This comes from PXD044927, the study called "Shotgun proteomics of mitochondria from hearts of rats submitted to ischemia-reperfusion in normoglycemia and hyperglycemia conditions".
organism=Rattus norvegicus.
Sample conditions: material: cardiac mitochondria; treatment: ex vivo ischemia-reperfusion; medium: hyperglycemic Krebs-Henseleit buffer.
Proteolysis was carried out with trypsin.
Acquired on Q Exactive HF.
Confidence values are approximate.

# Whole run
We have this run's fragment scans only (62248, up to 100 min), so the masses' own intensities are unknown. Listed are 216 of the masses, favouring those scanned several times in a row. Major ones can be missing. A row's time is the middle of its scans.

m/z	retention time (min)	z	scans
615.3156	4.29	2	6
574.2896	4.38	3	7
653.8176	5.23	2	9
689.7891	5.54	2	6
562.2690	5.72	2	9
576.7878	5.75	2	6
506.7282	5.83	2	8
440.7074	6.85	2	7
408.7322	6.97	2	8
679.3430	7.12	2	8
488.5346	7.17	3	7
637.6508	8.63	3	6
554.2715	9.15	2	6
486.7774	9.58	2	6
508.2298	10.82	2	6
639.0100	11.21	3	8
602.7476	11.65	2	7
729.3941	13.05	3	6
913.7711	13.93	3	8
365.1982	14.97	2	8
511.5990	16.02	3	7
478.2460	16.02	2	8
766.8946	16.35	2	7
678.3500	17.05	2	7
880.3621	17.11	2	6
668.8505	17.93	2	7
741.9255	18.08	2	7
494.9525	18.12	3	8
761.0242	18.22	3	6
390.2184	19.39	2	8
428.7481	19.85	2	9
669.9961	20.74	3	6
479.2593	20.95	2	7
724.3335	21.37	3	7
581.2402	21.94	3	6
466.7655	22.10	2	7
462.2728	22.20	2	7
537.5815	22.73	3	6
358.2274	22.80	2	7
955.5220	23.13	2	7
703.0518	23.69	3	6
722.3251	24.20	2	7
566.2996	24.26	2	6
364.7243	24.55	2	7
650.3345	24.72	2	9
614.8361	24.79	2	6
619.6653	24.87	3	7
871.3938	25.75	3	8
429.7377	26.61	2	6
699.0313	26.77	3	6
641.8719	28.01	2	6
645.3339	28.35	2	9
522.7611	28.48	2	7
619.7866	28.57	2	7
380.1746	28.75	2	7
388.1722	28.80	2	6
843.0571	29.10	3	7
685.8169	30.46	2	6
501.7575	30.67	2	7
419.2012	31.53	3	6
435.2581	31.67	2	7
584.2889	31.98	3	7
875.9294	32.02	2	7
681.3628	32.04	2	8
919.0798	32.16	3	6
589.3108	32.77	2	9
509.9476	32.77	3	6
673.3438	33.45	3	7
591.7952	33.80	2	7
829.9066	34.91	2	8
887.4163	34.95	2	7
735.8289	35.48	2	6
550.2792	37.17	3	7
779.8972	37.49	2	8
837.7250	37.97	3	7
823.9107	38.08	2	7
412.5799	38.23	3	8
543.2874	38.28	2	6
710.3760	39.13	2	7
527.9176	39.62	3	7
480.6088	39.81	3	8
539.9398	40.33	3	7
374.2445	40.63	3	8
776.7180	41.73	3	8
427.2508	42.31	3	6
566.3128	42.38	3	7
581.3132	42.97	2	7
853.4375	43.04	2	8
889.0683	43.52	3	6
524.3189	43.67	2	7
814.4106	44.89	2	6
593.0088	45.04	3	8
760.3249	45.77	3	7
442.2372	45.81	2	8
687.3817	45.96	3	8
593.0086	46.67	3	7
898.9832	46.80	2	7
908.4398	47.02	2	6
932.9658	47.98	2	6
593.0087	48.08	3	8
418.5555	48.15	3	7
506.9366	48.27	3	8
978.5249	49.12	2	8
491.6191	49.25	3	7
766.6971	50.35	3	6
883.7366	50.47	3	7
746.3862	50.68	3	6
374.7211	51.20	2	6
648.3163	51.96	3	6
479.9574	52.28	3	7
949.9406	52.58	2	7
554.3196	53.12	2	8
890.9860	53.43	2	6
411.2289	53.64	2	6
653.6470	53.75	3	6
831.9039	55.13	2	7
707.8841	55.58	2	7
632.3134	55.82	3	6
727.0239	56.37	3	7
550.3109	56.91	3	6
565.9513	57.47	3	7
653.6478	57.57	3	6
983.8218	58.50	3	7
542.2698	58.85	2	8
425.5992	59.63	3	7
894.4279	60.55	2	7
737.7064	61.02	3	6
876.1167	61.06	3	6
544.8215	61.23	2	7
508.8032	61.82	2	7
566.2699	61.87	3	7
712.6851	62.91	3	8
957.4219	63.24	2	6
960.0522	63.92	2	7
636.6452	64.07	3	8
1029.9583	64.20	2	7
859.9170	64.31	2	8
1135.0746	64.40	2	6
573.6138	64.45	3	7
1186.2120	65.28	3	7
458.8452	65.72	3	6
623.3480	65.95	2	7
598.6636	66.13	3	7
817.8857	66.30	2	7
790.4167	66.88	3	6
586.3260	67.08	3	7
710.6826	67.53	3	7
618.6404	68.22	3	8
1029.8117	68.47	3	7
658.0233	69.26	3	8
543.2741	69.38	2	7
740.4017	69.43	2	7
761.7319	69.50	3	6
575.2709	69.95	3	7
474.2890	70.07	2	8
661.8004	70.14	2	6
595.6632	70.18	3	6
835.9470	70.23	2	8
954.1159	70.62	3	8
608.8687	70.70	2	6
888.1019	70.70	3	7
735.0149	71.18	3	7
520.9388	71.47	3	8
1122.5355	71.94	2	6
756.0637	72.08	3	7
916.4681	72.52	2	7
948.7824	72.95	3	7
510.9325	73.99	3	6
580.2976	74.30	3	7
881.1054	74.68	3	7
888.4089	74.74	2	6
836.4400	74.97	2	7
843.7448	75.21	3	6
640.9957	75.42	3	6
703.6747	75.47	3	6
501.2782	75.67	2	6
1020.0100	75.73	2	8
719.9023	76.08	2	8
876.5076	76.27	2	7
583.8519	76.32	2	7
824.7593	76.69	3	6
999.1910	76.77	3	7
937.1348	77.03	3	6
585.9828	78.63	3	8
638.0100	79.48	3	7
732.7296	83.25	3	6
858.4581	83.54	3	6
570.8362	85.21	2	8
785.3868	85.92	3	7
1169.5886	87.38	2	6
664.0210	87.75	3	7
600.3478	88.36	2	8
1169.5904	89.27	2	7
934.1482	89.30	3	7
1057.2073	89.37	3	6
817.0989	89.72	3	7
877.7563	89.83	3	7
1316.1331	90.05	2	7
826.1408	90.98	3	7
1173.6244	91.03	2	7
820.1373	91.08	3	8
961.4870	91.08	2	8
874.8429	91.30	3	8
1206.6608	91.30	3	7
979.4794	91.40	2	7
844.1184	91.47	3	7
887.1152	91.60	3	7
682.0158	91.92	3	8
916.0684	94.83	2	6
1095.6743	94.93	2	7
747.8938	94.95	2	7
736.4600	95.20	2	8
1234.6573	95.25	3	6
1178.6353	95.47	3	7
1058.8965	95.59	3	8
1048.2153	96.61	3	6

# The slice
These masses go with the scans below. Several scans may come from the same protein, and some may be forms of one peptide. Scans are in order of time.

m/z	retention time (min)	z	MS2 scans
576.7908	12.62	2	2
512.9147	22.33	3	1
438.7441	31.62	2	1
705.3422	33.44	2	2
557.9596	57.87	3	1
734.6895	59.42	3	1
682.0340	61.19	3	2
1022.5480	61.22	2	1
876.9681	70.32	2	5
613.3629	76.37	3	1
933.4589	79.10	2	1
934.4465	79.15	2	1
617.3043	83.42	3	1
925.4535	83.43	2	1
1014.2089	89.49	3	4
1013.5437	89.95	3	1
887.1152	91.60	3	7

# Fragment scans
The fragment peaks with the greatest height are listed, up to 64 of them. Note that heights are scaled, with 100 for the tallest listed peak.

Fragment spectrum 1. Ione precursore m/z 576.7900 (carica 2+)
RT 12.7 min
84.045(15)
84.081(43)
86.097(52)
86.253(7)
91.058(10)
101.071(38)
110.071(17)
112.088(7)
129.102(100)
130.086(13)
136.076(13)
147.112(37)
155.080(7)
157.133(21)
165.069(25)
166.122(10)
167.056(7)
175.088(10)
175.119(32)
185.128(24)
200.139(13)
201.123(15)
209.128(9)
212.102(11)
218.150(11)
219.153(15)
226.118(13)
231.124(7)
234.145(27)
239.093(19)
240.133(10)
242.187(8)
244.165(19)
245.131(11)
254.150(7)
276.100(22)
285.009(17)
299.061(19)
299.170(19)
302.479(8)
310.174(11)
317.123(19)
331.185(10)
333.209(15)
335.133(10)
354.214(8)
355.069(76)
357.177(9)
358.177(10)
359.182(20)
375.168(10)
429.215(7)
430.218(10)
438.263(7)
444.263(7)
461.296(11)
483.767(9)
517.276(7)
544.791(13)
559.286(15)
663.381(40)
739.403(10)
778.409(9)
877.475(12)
Fragment annotation: 147.11 = y1; 310.17 = y2; 663.38 = y5; 778.41 = y6; 877.48 = y7; 276.10 = b2; 375.17 = b3; 129.10 = y1-18; 130.09 = y1-17; 212.10 = b2-64; 544.79 = parent-64^2+; 84.05 = immonium Q-17; 84.08 = immonium K-17; 101.07 = immonium Q; 136.08 = immonium Y
Leading candidate: M[+15.9949]QVDPQKYK
Confidence: 0.99
Other candidates: none

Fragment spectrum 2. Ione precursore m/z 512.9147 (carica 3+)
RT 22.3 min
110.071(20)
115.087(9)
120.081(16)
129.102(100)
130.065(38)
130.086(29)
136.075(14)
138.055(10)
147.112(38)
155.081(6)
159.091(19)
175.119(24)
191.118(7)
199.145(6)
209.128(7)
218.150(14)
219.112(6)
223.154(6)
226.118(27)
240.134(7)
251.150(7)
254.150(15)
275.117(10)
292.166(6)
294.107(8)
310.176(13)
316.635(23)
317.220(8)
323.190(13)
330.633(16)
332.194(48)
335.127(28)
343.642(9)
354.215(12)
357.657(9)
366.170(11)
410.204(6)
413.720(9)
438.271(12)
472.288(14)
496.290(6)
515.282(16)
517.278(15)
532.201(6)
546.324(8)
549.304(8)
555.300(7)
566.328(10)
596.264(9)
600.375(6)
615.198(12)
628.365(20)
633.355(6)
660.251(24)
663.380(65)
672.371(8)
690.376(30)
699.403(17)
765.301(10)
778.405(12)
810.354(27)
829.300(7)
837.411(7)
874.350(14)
Against scan 1, the neutral mass is about 384.16 Da heavier. The peaks in common include that scan's y1, y2, y5 and y6. Shifted by that mass: that scan's b2 to 660.25 (b4 here).
Fragment annotation: 147.11 = y1; 310.18 = y2; 438.27 = y3; 566.33 = y4; 663.38 = y5; 332.19 = y5^2+; 778.41 = y6; 532.20 = b3; 660.25 = b4; 330.63 = b4^2+; 874.35 = b6; 129.10 = y1-18; 130.09 = y1-17; 292.17 = y2-18; 549.30 = y4-17; 596.26 = b4-64; 810.35 = b6-64; 354.22 = internal PQK; 517.28 = internal PQKY; 136.08 = immonium Y
Leading candidate: C[+125.0477]RM[+15.9949]QVDPQKYK
Confidence: 0.99
Other candidates: none
Likely also present: KSEIGIAM[+15.9949]GSGTAVAK, 3+, precursor 512.61. Ions: 218.15 = y2; 317.22 = y3; 515.28 = b5; 546.32 = y6; 628.37 = b6; 633.36 = y7; 690.38 = y8; 699.40 = b7; 837.41 = y9

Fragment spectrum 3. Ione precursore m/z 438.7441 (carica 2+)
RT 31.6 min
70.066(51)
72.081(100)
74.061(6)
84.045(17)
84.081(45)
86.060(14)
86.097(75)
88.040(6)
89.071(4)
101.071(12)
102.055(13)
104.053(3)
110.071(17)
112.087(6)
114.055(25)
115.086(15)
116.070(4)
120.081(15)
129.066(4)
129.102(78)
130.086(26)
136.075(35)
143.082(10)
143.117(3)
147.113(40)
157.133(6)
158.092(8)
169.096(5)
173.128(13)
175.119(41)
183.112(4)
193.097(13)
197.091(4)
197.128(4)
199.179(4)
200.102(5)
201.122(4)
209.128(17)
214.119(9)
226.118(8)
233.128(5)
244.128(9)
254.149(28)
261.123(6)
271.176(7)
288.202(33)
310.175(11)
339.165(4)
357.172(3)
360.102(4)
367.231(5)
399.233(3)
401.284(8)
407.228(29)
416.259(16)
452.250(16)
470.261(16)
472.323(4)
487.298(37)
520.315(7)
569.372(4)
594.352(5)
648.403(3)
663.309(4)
Fragment annotation: 147.11 = y1; 310.18 = y2; 407.23 = y3; 520.32 = y4; 648.40 = y5; 114.06 = b1; 357.17 = b3; 470.26 = b4; 129.10 = y1-18; 130.09 = y1-17; 339.17 = b3-18; 452.25 = b4-18; 86.06 = a1; 70.07 = immonium P; 84.08 = immonium K-17; 86.10 = immonium L/I; 88.04 = immonium D; 136.08 = immonium Y
Leading candidate: [+42.0106]-ADKLPYK
Confidence: 0.99
Other candidates: none

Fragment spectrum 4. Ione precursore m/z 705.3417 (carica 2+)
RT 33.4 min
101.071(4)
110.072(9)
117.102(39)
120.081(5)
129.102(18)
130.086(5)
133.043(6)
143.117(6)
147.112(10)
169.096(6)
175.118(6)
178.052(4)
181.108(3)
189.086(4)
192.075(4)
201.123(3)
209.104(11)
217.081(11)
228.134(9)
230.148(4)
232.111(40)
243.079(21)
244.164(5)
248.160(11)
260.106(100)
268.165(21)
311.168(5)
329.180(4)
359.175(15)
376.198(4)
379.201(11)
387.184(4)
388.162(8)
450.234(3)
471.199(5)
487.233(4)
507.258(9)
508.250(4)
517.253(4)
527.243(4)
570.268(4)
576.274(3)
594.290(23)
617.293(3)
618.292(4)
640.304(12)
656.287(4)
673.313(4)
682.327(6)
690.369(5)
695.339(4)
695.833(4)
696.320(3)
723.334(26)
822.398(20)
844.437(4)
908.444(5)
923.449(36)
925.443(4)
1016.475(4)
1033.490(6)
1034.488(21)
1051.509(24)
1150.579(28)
Fragment annotation: 147.11 = y1; 822.40 = y8; 1051.51 = y11; 1150.58 = y12; 260.11 = b2; 359.18 = b3; 129.10 = y1-18; 130.09 = y1-17; 1033.49 = y11-18; 1034.49 = y11-17; 243.08 = b2-17; 570.27 = b6-18; 232.11 = a2; 169.10 = internal AP; 228.13 = internal QV; 329.18 = internal VASA; 101.07 = immonium Q
Leading candidate: MQVASATTAAPM[+15.9949]SK
Confidence: 0.90
Other candidates: none

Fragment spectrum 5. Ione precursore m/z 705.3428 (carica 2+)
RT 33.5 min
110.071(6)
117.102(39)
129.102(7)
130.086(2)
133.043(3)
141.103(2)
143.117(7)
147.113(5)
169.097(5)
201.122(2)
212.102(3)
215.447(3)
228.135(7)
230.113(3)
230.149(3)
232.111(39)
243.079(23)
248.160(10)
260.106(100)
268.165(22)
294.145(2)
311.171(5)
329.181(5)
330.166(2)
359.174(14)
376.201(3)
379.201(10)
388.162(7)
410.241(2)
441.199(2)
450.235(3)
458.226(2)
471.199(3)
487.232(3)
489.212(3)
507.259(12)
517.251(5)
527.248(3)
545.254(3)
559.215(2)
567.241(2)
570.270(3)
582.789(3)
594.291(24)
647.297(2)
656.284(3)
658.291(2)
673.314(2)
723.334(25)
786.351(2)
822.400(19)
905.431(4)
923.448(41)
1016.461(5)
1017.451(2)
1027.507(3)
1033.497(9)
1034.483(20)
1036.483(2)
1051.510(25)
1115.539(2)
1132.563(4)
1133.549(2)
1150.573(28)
Same precursor as scan 4 and at about the same time. Shared peaks include that scan's b2, b3, y1, y8, y11 and y12.
Fragment annotation: 147.11 = y1; 822.40 = y8; 1051.51 = y11; 1150.57 = y12; 260.11 = b2; 359.17 = b3; 129.10 = y1-18; 130.09 = y1-17; 1033.50 = y11-18; 1034.48 = y11-17; 1132.56 = y12-18; 1133.55 = y12-17; 243.08 = b2-17; 570.27 = b6-18; 232.11 = a2; 141.10 = internal AP-28; 169.10 = internal AP; 212.10 = internal ASA-18; 228.14 = internal QV; 230.11 = internal ASA; 329.18 = internal VASA
Leading candidate: MQVASATTAAPM[+15.9949]SK
Confidence: 0.90
Other candidates: none

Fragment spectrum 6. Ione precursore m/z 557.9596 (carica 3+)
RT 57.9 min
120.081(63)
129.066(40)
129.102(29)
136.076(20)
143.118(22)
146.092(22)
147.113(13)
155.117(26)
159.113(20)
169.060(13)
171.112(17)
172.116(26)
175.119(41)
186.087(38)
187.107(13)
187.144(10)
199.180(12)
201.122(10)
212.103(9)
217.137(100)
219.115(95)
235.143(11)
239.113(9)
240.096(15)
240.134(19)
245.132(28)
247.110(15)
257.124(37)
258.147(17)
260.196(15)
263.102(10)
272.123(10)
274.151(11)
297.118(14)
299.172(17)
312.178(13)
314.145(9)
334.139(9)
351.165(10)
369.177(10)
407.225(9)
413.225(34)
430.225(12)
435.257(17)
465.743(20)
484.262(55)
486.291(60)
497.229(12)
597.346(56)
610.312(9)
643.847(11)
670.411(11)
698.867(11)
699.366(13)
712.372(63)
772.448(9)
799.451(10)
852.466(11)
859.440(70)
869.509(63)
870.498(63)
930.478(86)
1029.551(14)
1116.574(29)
Fragment annotation: 175.12 = y1; 312.18 = y2; 413.23 = y3; 484.26 = y4; 597.35 = y5; 712.37 = y6; 859.44 = y7; 430.23 = y7^2+; 930.48 = y8; 465.74 = y8^2+; 1029.55 = y9; 1116.57 = y10; 643.85 = y12^2+; 129.07 = b2; 257.12 = b3; 698.87 = y13-18^2+; 699.37 = y13-17^2+; 239.11 = b3-18; 240.10 = b3-17; 143.12 = internal GL-28; 159.11 = internal SV-28; 171.11 = internal GL; 186.09 = internal GQ; 187.11 = internal SV; 201.12 = internal LS; 240.13 = internal GLS-18; 258.15 = internal GLS; 263.10 = internal FD; 299.17 = internal QGL; 314.15 = internal GQQ; 334.14 = internal AFD; 120.08 = immonium F
Leading candidate: AGQQGLSVAFDLATHR with an M+1 precursor
Confidence: 0.90
Other candidates: none

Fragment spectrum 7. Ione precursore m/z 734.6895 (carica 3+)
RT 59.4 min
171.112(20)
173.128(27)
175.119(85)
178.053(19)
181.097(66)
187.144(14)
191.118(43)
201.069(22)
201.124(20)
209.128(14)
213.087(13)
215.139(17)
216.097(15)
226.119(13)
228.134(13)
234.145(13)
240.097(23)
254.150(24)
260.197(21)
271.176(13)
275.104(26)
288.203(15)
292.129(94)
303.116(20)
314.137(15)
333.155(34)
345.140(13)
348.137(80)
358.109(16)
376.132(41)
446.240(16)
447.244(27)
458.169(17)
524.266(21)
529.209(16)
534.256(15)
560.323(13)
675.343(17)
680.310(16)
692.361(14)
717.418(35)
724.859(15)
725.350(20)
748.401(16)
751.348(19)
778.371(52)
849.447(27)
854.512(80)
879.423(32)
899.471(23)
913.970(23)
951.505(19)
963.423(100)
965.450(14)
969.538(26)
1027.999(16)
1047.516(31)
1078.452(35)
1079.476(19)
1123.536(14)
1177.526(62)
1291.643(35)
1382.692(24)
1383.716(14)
Fragment annotation: 260.20 = y2; 187.14 = y3^2+; 854.51 = y8; 969.54 = y9; 748.40 = y13^2+; 849.45 = y15^2+; 913.97 = y16^2+; 1028.00 = y17^2+; 376.13 = b2; 963.42 = b16-17^2+; 348.14 = a2; 529.21 = internal GC[+125.0477]KD
Leading candidate: FC[+125.0477]ETTIGC[+125.0477]KDPAQGQLLK
Confidence: 0.99
Other candidates: none
Likely also present: YQVDPDAC[+125.0477]FSAK, 2+, precursor 734.82. Ions: 292.13 = b2; 680.31 = y5; 751.35 = y6; 1078.45 = y9; 1177.53 = y10

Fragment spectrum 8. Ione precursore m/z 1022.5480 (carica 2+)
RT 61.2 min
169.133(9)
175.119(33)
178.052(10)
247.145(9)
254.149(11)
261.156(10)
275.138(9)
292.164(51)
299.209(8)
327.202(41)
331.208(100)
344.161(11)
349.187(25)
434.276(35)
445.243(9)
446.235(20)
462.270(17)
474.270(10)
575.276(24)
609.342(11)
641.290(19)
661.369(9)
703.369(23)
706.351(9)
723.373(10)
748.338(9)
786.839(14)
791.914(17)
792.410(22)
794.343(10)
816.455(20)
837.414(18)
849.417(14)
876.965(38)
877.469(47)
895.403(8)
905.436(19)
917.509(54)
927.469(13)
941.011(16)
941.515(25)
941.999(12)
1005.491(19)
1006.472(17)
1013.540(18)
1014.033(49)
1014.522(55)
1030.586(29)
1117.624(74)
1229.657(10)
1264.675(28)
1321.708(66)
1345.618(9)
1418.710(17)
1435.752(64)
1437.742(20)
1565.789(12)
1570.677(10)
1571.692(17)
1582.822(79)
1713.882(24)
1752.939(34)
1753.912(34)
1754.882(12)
Fragment annotation: 175.12 = y1; 331.21 = y3; 446.24 = y4; 575.28 = y5; 703.37 = y6; 816.46 = y7; 917.51 = y8; 1030.59 = y9; 1117.62 = y10; 1264.68 = y11; 1321.71 = y12; 1435.75 = y13; 1582.82 = y14; 791.91 = y14^2+; 1752.94 = y16; 876.97 = y16^2+; 941.01 = y17^2+; 292.16 = b2; 349.19 = b3; 462.27 = b4; 609.34 = b5; 723.37 = b6; 927.47 = b8; 1713.88 = b15; 1565.79 = y14-17; 275.14 = b2-17; 445.24 = b4-17; 706.35 = b6-17; 434.28 = a4; 1013.54 = parent-18^2+; 1014.03 = parent-17^2+; 299.21 = internal KGI; 792.41 = y14^2+ isotope; 877.47 = y16^2+ isotope; 941.52 = y17^2+ isotope
Leading candidate: YKGIFNGFSITLKEDGVR
Confidence: 0.99
Other candidates: none

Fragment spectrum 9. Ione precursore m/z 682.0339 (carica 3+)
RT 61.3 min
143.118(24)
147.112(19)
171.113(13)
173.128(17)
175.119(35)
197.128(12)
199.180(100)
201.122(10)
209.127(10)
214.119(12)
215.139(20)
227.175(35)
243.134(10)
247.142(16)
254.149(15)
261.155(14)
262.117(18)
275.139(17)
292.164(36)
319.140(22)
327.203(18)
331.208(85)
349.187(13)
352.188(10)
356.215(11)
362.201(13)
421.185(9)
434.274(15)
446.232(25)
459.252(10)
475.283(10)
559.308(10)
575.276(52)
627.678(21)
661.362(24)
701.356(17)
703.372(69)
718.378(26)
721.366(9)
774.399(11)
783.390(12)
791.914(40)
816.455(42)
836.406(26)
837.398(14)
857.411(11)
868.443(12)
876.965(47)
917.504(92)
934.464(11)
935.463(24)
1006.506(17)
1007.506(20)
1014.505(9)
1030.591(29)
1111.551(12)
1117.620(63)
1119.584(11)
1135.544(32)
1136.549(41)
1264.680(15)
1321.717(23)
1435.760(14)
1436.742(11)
Same neutral mass as scan 8, at another charge and at about the same time. Shared peaks include that scan's y8, y9, y10, y11, y12, y13, y14^2+ and y16^2+.
Fragment annotation: 175.12 = y1; 331.21 = y3; 446.23 = y4; 575.28 = y5; 703.37 = y6; 352.19 = y6^2+; 816.46 = y7; 917.50 = y8; 459.25 = y8^2+; 1030.59 = y9; 1117.62 = y10; 559.31 = y10^2+; 1264.68 = y11; 1321.72 = y12; 661.36 = y12^2+; 1435.76 = y13; 718.38 = y13^2+; 791.91 = y14^2+; 876.97 = y16^2+; 627.68 = y17^3+; 292.16 = b2; 349.19 = b3; 1014.51 = b9; 783.39 = y14-17^2+; 868.44 = y16-17^2+; 275.14 = b2-17; 143.12 = internal GI-28; 171.11 = internal GI; 173.13 = internal SI-28; 197.13 = internal IT-18; 201.12 = internal SI; 215.14 = internal IT; 262.12 = internal FN; 319.14 = internal FNG
Leading candidate: YKGIFNGFSITLKEDGVR
Confidence: 0.99
Other candidates: none
Likely also present: LIEAVDNMLTNK, 2+, precursor 680.86. Ions: 147.11 = y1; 227.18 = b2; 261.16 = y2; 356.22 = b3; 362.20 = y3; 475.28 = y4; 934.46 = y8

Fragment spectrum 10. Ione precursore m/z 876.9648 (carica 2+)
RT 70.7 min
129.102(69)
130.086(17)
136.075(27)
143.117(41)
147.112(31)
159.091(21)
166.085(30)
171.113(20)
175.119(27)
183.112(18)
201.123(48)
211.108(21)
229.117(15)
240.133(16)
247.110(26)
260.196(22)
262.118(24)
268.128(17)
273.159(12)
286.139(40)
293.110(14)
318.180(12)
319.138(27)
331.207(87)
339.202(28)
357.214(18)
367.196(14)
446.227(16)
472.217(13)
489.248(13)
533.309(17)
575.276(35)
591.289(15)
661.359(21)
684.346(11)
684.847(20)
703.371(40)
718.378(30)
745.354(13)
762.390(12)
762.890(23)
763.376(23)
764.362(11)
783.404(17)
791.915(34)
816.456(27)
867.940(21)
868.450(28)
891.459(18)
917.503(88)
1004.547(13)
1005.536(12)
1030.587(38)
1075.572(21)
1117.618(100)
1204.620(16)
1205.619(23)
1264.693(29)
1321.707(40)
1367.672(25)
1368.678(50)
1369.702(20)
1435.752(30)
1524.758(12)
Compared with scan 9, this peptide measures about 291.16 Da lighter. Shared peaks include that scan's y9, y10, y11, y12, y12^2+, y13, y13^2+ and y14^2+.
Fragment annotation: 175.12 = y1; 331.21 = y3; 575.28 = y5; 703.37 = y6; 816.46 = y7; 917.50 = y8; 1030.59 = y9; 1117.62 = y10; 1264.69 = y11; 1321.71 = y12; 661.36 = y12^2+; 1435.75 = y13; 718.38 = y13^2+; 791.92 = y14^2+; 171.11 = b2; 318.18 = b3; 489.25 = b5; 783.40 = y14-17^2+; 472.22 = b5-17; 143.12 = a2; 868.45 = parent-17^2+; 183.11 = internal SI-18; 201.12 = internal SI; 262.12 = internal FN; 319.14 = internal FNG
Leading candidate: GIFNGFSITLKEDGVR
Confidence: 0.99
Other candidates: none
Likely also present: EVGVYEALKDDSWLK, 2+, precursor 876.44. Ions: 147.11 = y1; 229.12 = b2; 260.20 = y2; 286.14 = b3; 533.31 = y4; 891.46 = y7; 1075.57 = y9; 1204.62 = y10; 1367.67 = y11

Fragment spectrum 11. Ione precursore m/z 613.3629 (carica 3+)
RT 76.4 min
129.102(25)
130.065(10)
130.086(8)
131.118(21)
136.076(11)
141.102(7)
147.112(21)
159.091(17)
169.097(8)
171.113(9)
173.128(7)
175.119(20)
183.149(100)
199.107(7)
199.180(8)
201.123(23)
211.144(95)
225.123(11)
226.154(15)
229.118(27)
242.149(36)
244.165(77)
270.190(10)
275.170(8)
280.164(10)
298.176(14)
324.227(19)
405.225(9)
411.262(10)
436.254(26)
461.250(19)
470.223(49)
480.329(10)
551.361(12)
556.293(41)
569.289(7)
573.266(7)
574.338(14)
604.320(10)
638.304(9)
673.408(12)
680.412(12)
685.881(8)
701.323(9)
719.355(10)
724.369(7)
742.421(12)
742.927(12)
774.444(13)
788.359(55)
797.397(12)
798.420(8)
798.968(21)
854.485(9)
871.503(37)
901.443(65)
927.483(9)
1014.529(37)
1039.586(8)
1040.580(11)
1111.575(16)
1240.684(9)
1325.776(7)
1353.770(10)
Fragment annotation: 147.11 = y1; 244.17 = y2; 685.88 = y12^2+; 742.42 = y13^2+; 798.97 = y14^2+; 242.15 = b2; 129.10 = y1-18; 130.09 = y1-17; 226.15 = y2-18; 854.49 = y15-17^2+; 225.12 = b2-17; 742.93 = y13^2+ isotope
Leading candidate: LQILSLRDNDLISLPK
Confidence: 0.90
Other candidates: none
Likely also present: LDVPISGDPAPTVIWQK, 3+, precursor 612.67. Ions: 229.12 = b2; 275.17 = y2; 461.25 = y3; 774.44 = y6; 797.40 = b8; 871.50 = y7; 1039.59 = y9

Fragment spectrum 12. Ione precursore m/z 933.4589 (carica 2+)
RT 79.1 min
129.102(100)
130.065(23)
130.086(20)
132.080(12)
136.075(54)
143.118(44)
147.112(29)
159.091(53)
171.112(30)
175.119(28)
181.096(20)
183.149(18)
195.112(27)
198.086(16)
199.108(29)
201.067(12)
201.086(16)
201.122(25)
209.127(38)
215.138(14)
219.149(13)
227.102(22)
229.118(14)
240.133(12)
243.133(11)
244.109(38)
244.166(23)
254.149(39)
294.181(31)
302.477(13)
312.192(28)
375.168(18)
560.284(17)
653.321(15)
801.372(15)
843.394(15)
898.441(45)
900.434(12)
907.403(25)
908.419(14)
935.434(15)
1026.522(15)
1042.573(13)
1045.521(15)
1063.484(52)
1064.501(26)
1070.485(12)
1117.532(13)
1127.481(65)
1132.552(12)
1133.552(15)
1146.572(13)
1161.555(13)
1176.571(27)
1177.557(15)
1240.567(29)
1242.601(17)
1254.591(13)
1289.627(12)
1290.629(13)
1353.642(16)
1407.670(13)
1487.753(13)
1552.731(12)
Fragment annotation: 147.11 = y1; 375.17 = y2; 907.40 = y7; 1070.49 = y8; 1127.48 = y9; 1240.57 = y10; 1353.64 = y11; 244.11 = b2; 129.10 = y1-18; 130.09 = y1-17; 1063.48 = y9-64; 1176.57 = y10-64; 1487.75 = y13-64; 294.18 = internal PTL-18; 312.19 = internal PTL; 136.08 = immonium Y; 159.09 = immonium W
Leading candidate: GWAPTLIGYSM[+15.9949]QGLC[+125.0477]K
Confidence: 0.90
Other candidates: none

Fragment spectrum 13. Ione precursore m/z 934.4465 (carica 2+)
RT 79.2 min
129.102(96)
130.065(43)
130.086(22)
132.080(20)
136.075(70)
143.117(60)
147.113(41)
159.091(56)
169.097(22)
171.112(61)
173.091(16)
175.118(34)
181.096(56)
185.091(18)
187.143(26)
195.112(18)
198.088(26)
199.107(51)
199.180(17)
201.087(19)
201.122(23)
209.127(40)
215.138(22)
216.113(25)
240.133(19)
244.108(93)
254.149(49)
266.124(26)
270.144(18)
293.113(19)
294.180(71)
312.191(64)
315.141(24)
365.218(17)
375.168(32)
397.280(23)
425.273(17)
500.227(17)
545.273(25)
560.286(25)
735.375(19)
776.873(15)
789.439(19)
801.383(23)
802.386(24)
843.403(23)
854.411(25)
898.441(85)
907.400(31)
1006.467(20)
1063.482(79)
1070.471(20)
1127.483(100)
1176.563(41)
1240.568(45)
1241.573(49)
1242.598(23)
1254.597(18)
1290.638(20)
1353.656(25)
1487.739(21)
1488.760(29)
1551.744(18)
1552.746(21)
Fragment annotation: 147.11 = y1; 375.17 = y2; 545.27 = y4; 907.40 = y7; 1070.47 = y8; 1127.48 = y9; 1240.57 = y10; 1353.66 = y11; 1551.74 = y13; 244.11 = b2; 315.14 = b3; 129.10 = y1-18; 130.09 = y1-17; 843.40 = y7-64; 1006.47 = y8-64; 1063.48 = y9-64; 1176.56 = y10-64; 216.11 = a2; 270.14 = internal APT; 294.18 = internal PTL-18; 312.19 = internal PTL; 425.27 = internal PTLI; 136.08 = immonium Y; 159.09 = immonium W; 1241.57 = y10 isotope; 1552.75 = y13 isotope
Leading candidate: GWAPTLIGYSM[+15.9949]QGLC[+125.0477]K with an M+2 precursor
Confidence: 0.99
Other candidates: none

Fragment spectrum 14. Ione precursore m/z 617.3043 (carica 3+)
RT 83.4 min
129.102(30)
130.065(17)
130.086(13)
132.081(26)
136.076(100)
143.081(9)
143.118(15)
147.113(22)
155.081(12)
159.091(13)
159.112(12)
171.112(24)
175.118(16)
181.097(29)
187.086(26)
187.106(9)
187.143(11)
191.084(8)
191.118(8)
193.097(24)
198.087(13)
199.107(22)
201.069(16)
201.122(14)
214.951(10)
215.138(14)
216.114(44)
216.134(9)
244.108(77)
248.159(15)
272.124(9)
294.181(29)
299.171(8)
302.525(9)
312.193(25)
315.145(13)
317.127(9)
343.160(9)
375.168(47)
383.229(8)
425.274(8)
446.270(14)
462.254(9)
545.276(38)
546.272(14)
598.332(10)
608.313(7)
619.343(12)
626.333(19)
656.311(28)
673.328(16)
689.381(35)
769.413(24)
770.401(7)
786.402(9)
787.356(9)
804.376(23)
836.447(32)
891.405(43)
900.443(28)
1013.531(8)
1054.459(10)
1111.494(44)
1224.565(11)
Against scan 12, this peptide measures about 16.01 Da lighter. The peaks in common include that scan's b2, y1 and y2. Shifted by that mass: that scan's y7 to 891.41, y8 to 1054.46, y10 to 1224.57.
Fragment annotation: 147.11 = y1; 375.17 = y2; 545.28 = y4; 673.33 = y5; 804.38 = y6; 891.41 = y7; 1054.46 = y8; 1111.49 = y9; 1224.57 = y10; 244.11 = b2; 315.15 = b3; 626.33 = b6; 129.10 = y1-18; 130.09 = y1-17; 656.31 = y5-17; 787.36 = y6-17; 608.31 = b6-18; 216.11 = a2; 598.33 = a6; 143.12 = internal IG-28; 171.11 = internal IG; 181.10 = internal PT-18; 187.14 = internal TL-28; 199.11 = internal PT; 215.14 = internal TL; 294.18 = internal PTL-18; 299.17 = internal QGL; 312.19 = internal PTL; 317.13 = internal MQG; 383.23 = internal APTL; 425.27 = internal PTLI; 136.08 = immonium Y; 159.09 = immonium W
Leading candidate: GWAPTLIGYSMQGLC[+125.0477]K
Confidence: 0.99
Other candidates: none

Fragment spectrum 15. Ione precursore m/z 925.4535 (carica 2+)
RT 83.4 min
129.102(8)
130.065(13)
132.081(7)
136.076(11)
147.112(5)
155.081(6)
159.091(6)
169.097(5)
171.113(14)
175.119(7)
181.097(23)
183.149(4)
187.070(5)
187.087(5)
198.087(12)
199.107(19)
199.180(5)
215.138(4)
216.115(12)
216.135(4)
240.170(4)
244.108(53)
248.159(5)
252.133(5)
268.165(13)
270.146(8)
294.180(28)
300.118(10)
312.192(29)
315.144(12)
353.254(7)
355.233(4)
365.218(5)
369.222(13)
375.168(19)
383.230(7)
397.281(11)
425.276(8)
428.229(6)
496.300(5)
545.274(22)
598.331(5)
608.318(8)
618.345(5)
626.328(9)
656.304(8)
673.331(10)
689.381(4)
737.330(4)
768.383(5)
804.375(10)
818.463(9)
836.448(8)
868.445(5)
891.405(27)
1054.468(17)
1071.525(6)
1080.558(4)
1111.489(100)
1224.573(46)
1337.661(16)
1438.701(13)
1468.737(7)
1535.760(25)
The same neutral mass as scan 14, at another charge and at about the same time. Recurring here: scan 14's y2, y4, y5, y6, y7, y8, y9 and y10.
Fragment annotation: 147.11 = y1; 375.17 = y2; 545.27 = y4; 673.33 = y5; 804.38 = y6; 891.41 = y7; 1054.47 = y8; 1111.49 = y9; 1224.57 = y10; 1337.66 = y11; 1438.70 = y12; 1535.76 = y13; 768.38 = y13^2+; 244.11 = b2; 315.14 = b3; 626.33 = b6; 129.10 = y1-18; 656.30 = y5-17; 608.32 = b6-18; 216.12 = a2; 598.33 = a6; 169.10 = internal AP; 171.11 = internal IG; 181.10 = internal PT-18; 199.11 = internal PT; 215.14 = internal TL; 252.13 = internal APT-18; 270.15 = internal APT; 294.18 = internal PTL-18; 312.19 = internal PTL; 383.23 = internal APTL; 425.28 = internal PTLI; 136.08 = immonium Y; 159.09 = immonium W
Leading candidate: GWAPTLIGYSMQGLC[+125.0477]K
Confidence: 0.99
Other candidates: none

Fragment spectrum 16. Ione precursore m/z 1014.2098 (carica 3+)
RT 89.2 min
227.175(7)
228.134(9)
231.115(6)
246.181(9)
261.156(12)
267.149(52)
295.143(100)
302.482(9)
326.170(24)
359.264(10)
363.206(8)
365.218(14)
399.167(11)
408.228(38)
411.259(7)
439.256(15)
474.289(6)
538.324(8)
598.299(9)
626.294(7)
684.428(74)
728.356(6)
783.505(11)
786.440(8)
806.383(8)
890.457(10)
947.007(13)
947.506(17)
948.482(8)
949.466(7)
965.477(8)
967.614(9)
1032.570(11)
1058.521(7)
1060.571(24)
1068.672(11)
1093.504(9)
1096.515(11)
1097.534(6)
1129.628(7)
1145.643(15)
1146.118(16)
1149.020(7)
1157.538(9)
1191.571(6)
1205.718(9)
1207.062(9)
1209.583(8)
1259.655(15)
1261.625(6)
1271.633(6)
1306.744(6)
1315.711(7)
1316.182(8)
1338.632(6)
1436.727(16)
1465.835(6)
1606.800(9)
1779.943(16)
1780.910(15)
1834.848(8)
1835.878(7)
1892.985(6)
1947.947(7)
Fragment annotation: 246.18 = y2; 359.26 = y3; 474.29 = y4; 684.43 = y6; 783.51 = y7; 967.61 = y9; 1068.67 = y10; 1205.72 = y11; 1779.94 = y16; 890.46 = y16^2+; 1892.99 = y17; 947.01 = y17^2+; 1060.57 = y20^2+; 1145.64 = y22^2+; 1259.66 = y23^2+; 1316.18 = y24^2+; 295.14 = b2; 408.23 = b3; 806.38 = b6; 267.15 = a2; 227.18 = internal IL; 228.13 = internal GLG; 326.17 = internal PLD; 399.17 = internal LC[+125.0477]G; 439.26 = internal PLDL; 538.32 = internal PLDLV; 947.51 = y17^2+ isotope
Leading candidate: FFILC[+125.0477]GLGGIISC[+125.0477]GTTHTALVPLDLVK with an M+2 precursor
Confidence: 0.99
Other candidates: none

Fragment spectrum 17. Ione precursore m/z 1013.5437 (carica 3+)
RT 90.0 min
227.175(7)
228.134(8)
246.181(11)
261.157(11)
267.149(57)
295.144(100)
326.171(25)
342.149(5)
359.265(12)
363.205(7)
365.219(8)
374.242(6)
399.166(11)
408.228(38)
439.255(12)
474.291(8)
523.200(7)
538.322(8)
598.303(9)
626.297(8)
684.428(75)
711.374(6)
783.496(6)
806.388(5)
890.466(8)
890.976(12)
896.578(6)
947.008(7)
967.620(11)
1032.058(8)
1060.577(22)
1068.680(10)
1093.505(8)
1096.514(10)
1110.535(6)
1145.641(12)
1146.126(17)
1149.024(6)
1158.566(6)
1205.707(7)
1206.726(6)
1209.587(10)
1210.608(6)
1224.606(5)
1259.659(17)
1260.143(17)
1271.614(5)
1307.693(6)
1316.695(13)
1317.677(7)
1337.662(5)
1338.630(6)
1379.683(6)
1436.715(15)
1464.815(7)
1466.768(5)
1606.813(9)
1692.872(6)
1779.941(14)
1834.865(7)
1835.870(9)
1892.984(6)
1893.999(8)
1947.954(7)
Fragment annotation: 246.18 = y2; 359.27 = y3; 474.29 = y4; 684.43 = y6; 783.50 = y7; 896.58 = y8; 967.62 = y9; 1068.68 = y10; 1205.71 = y11; 1464.82 = y14; 1692.87 = y15; 1779.94 = y16; 890.47 = y16^2+; 1892.98 = y17; 947.01 = y17^2+; 1032.06 = y19^2+; 1060.58 = y20^2+; 1145.64 = y22^2+; 1259.66 = y23^2+; 295.14 = b2; 408.23 = b3; 806.39 = b6; 1307.69 = y24-17^2+; 267.15 = a2; 227.18 = internal IL; 228.13 = internal GLG; 261.16 = internal FI; 326.17 = internal PLD; 342.15 = internal LC[+125.0477]; 374.24 = internal FIL; 399.17 = internal LC[+125.0477]G; 439.26 = internal PLDL; 538.32 = internal PLDLV; 890.98 = y16^2+ isotope; 1894.00 = y17 isotope
Leading candidate: FFILC[+125.0477]GLGGIISC[+125.0477]GTTHTALVPLDLVK
Confidence: 0.99
Other candidates: none

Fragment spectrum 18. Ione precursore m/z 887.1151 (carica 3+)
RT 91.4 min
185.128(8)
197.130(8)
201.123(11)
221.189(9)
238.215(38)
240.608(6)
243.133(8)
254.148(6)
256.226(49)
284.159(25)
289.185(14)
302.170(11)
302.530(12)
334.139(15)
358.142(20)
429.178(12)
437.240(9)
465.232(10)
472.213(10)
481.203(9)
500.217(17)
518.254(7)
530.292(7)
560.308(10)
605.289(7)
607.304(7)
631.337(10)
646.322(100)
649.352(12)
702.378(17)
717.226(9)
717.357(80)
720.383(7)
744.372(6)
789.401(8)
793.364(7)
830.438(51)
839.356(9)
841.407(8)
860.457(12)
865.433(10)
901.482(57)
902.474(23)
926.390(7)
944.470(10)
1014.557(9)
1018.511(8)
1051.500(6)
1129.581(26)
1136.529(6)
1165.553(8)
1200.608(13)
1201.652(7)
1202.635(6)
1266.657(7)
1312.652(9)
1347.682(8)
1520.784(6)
Fragment annotation: 289.19 = y3; 646.32 = y6; 717.36 = y7; 830.44 = y8; 901.48 = y9; 1014.56 = y10; 1129.58 = y11; 1200.61 = y12; 1347.68 = y13; 302.17 = b3; 465.23 = b4; 649.35 = b6; 720.38 = b7; 1165.55 = b12; 1312.65 = b13; 201.12 = y2-17; 284.16 = b3-18; 560.31 = b5-18; 631.34 = b6-18; 702.38 = b7-18; 789.40 = b8-18; 860.46 = b9-18; 1018.51 = b11-18; 437.24 = a4; 185.13 = internal LA; 334.14 = internal FAD; 358.14 = internal PME; 429.18 = internal APME; 481.20 = internal FFAD; 500.22 = internal PMEAA
Leading candidate: TSLYLAASASAEFFADIALAPMEAAK
Confidence: 0.99
Other candidates: none

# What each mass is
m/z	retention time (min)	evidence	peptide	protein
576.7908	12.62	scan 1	M[+15.9949]QVDPQKYK	Slc25a3
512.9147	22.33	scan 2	C[+125.0477]RM[+15.9949]QVDPQKYK	Slc25a3
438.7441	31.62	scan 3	[+42.0106]-ADKLPYK	Ahcy
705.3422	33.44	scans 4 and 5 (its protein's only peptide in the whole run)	MQVASATTAAPM[+15.9949]SK	Rxfp3 (rests on one peptide)
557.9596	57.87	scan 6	AGQQGLSVAFDLATHR with an M+1 precursor	Mmut
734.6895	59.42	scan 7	FC[+125.0477]ETTIGC[+125.0477]KDPAQGQLLK	Gpd1
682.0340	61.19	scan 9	YKGIFNGFSITLKEDGVR	Slc25a3
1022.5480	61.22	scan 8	YKGIFNGFSITLKEDGVR	Slc25a3
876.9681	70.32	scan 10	GIFNGFSITLKEDGVR	Slc25a3
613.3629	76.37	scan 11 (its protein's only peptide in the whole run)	LQILSLRDNDLISLPK	Rsu1 (rests on one peptide)
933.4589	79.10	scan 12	GWAPTLIGYSM[+15.9949]QGLC[+125.0477]K	Slc25a3
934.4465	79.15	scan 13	GWAPTLIGYSM[+15.9949]QGLC[+125.0477]K with an M+2 precursor	Slc25a3
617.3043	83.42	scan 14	GWAPTLIGYSMQGLC[+125.0477]K	Slc25a3
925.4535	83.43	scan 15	GWAPTLIGYSMQGLC[+125.0477]K	Slc25a3
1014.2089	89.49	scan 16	FFILC[+125.0477]GLGGIISC[+125.0477]GTTHTALVPLDLVK with an M+2 precursor	a variant or close relative of Slc25a3
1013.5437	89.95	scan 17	FFILC[+125.0477]GLGGIISC[+125.0477]GTTHTALVPLDLVK	a variant or close relative of Slc25a3
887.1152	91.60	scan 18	TSLYLAASASAEFFADIALAPMEAAK	Slc25a3

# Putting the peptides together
- Scans 1, 2, 8, 9, 10, 12, 13, 14, 15, 16, 17 and 18: 7 peptides of Solute carrier family 25 member 3 (Slc25a3, P16036) or of its close relatives.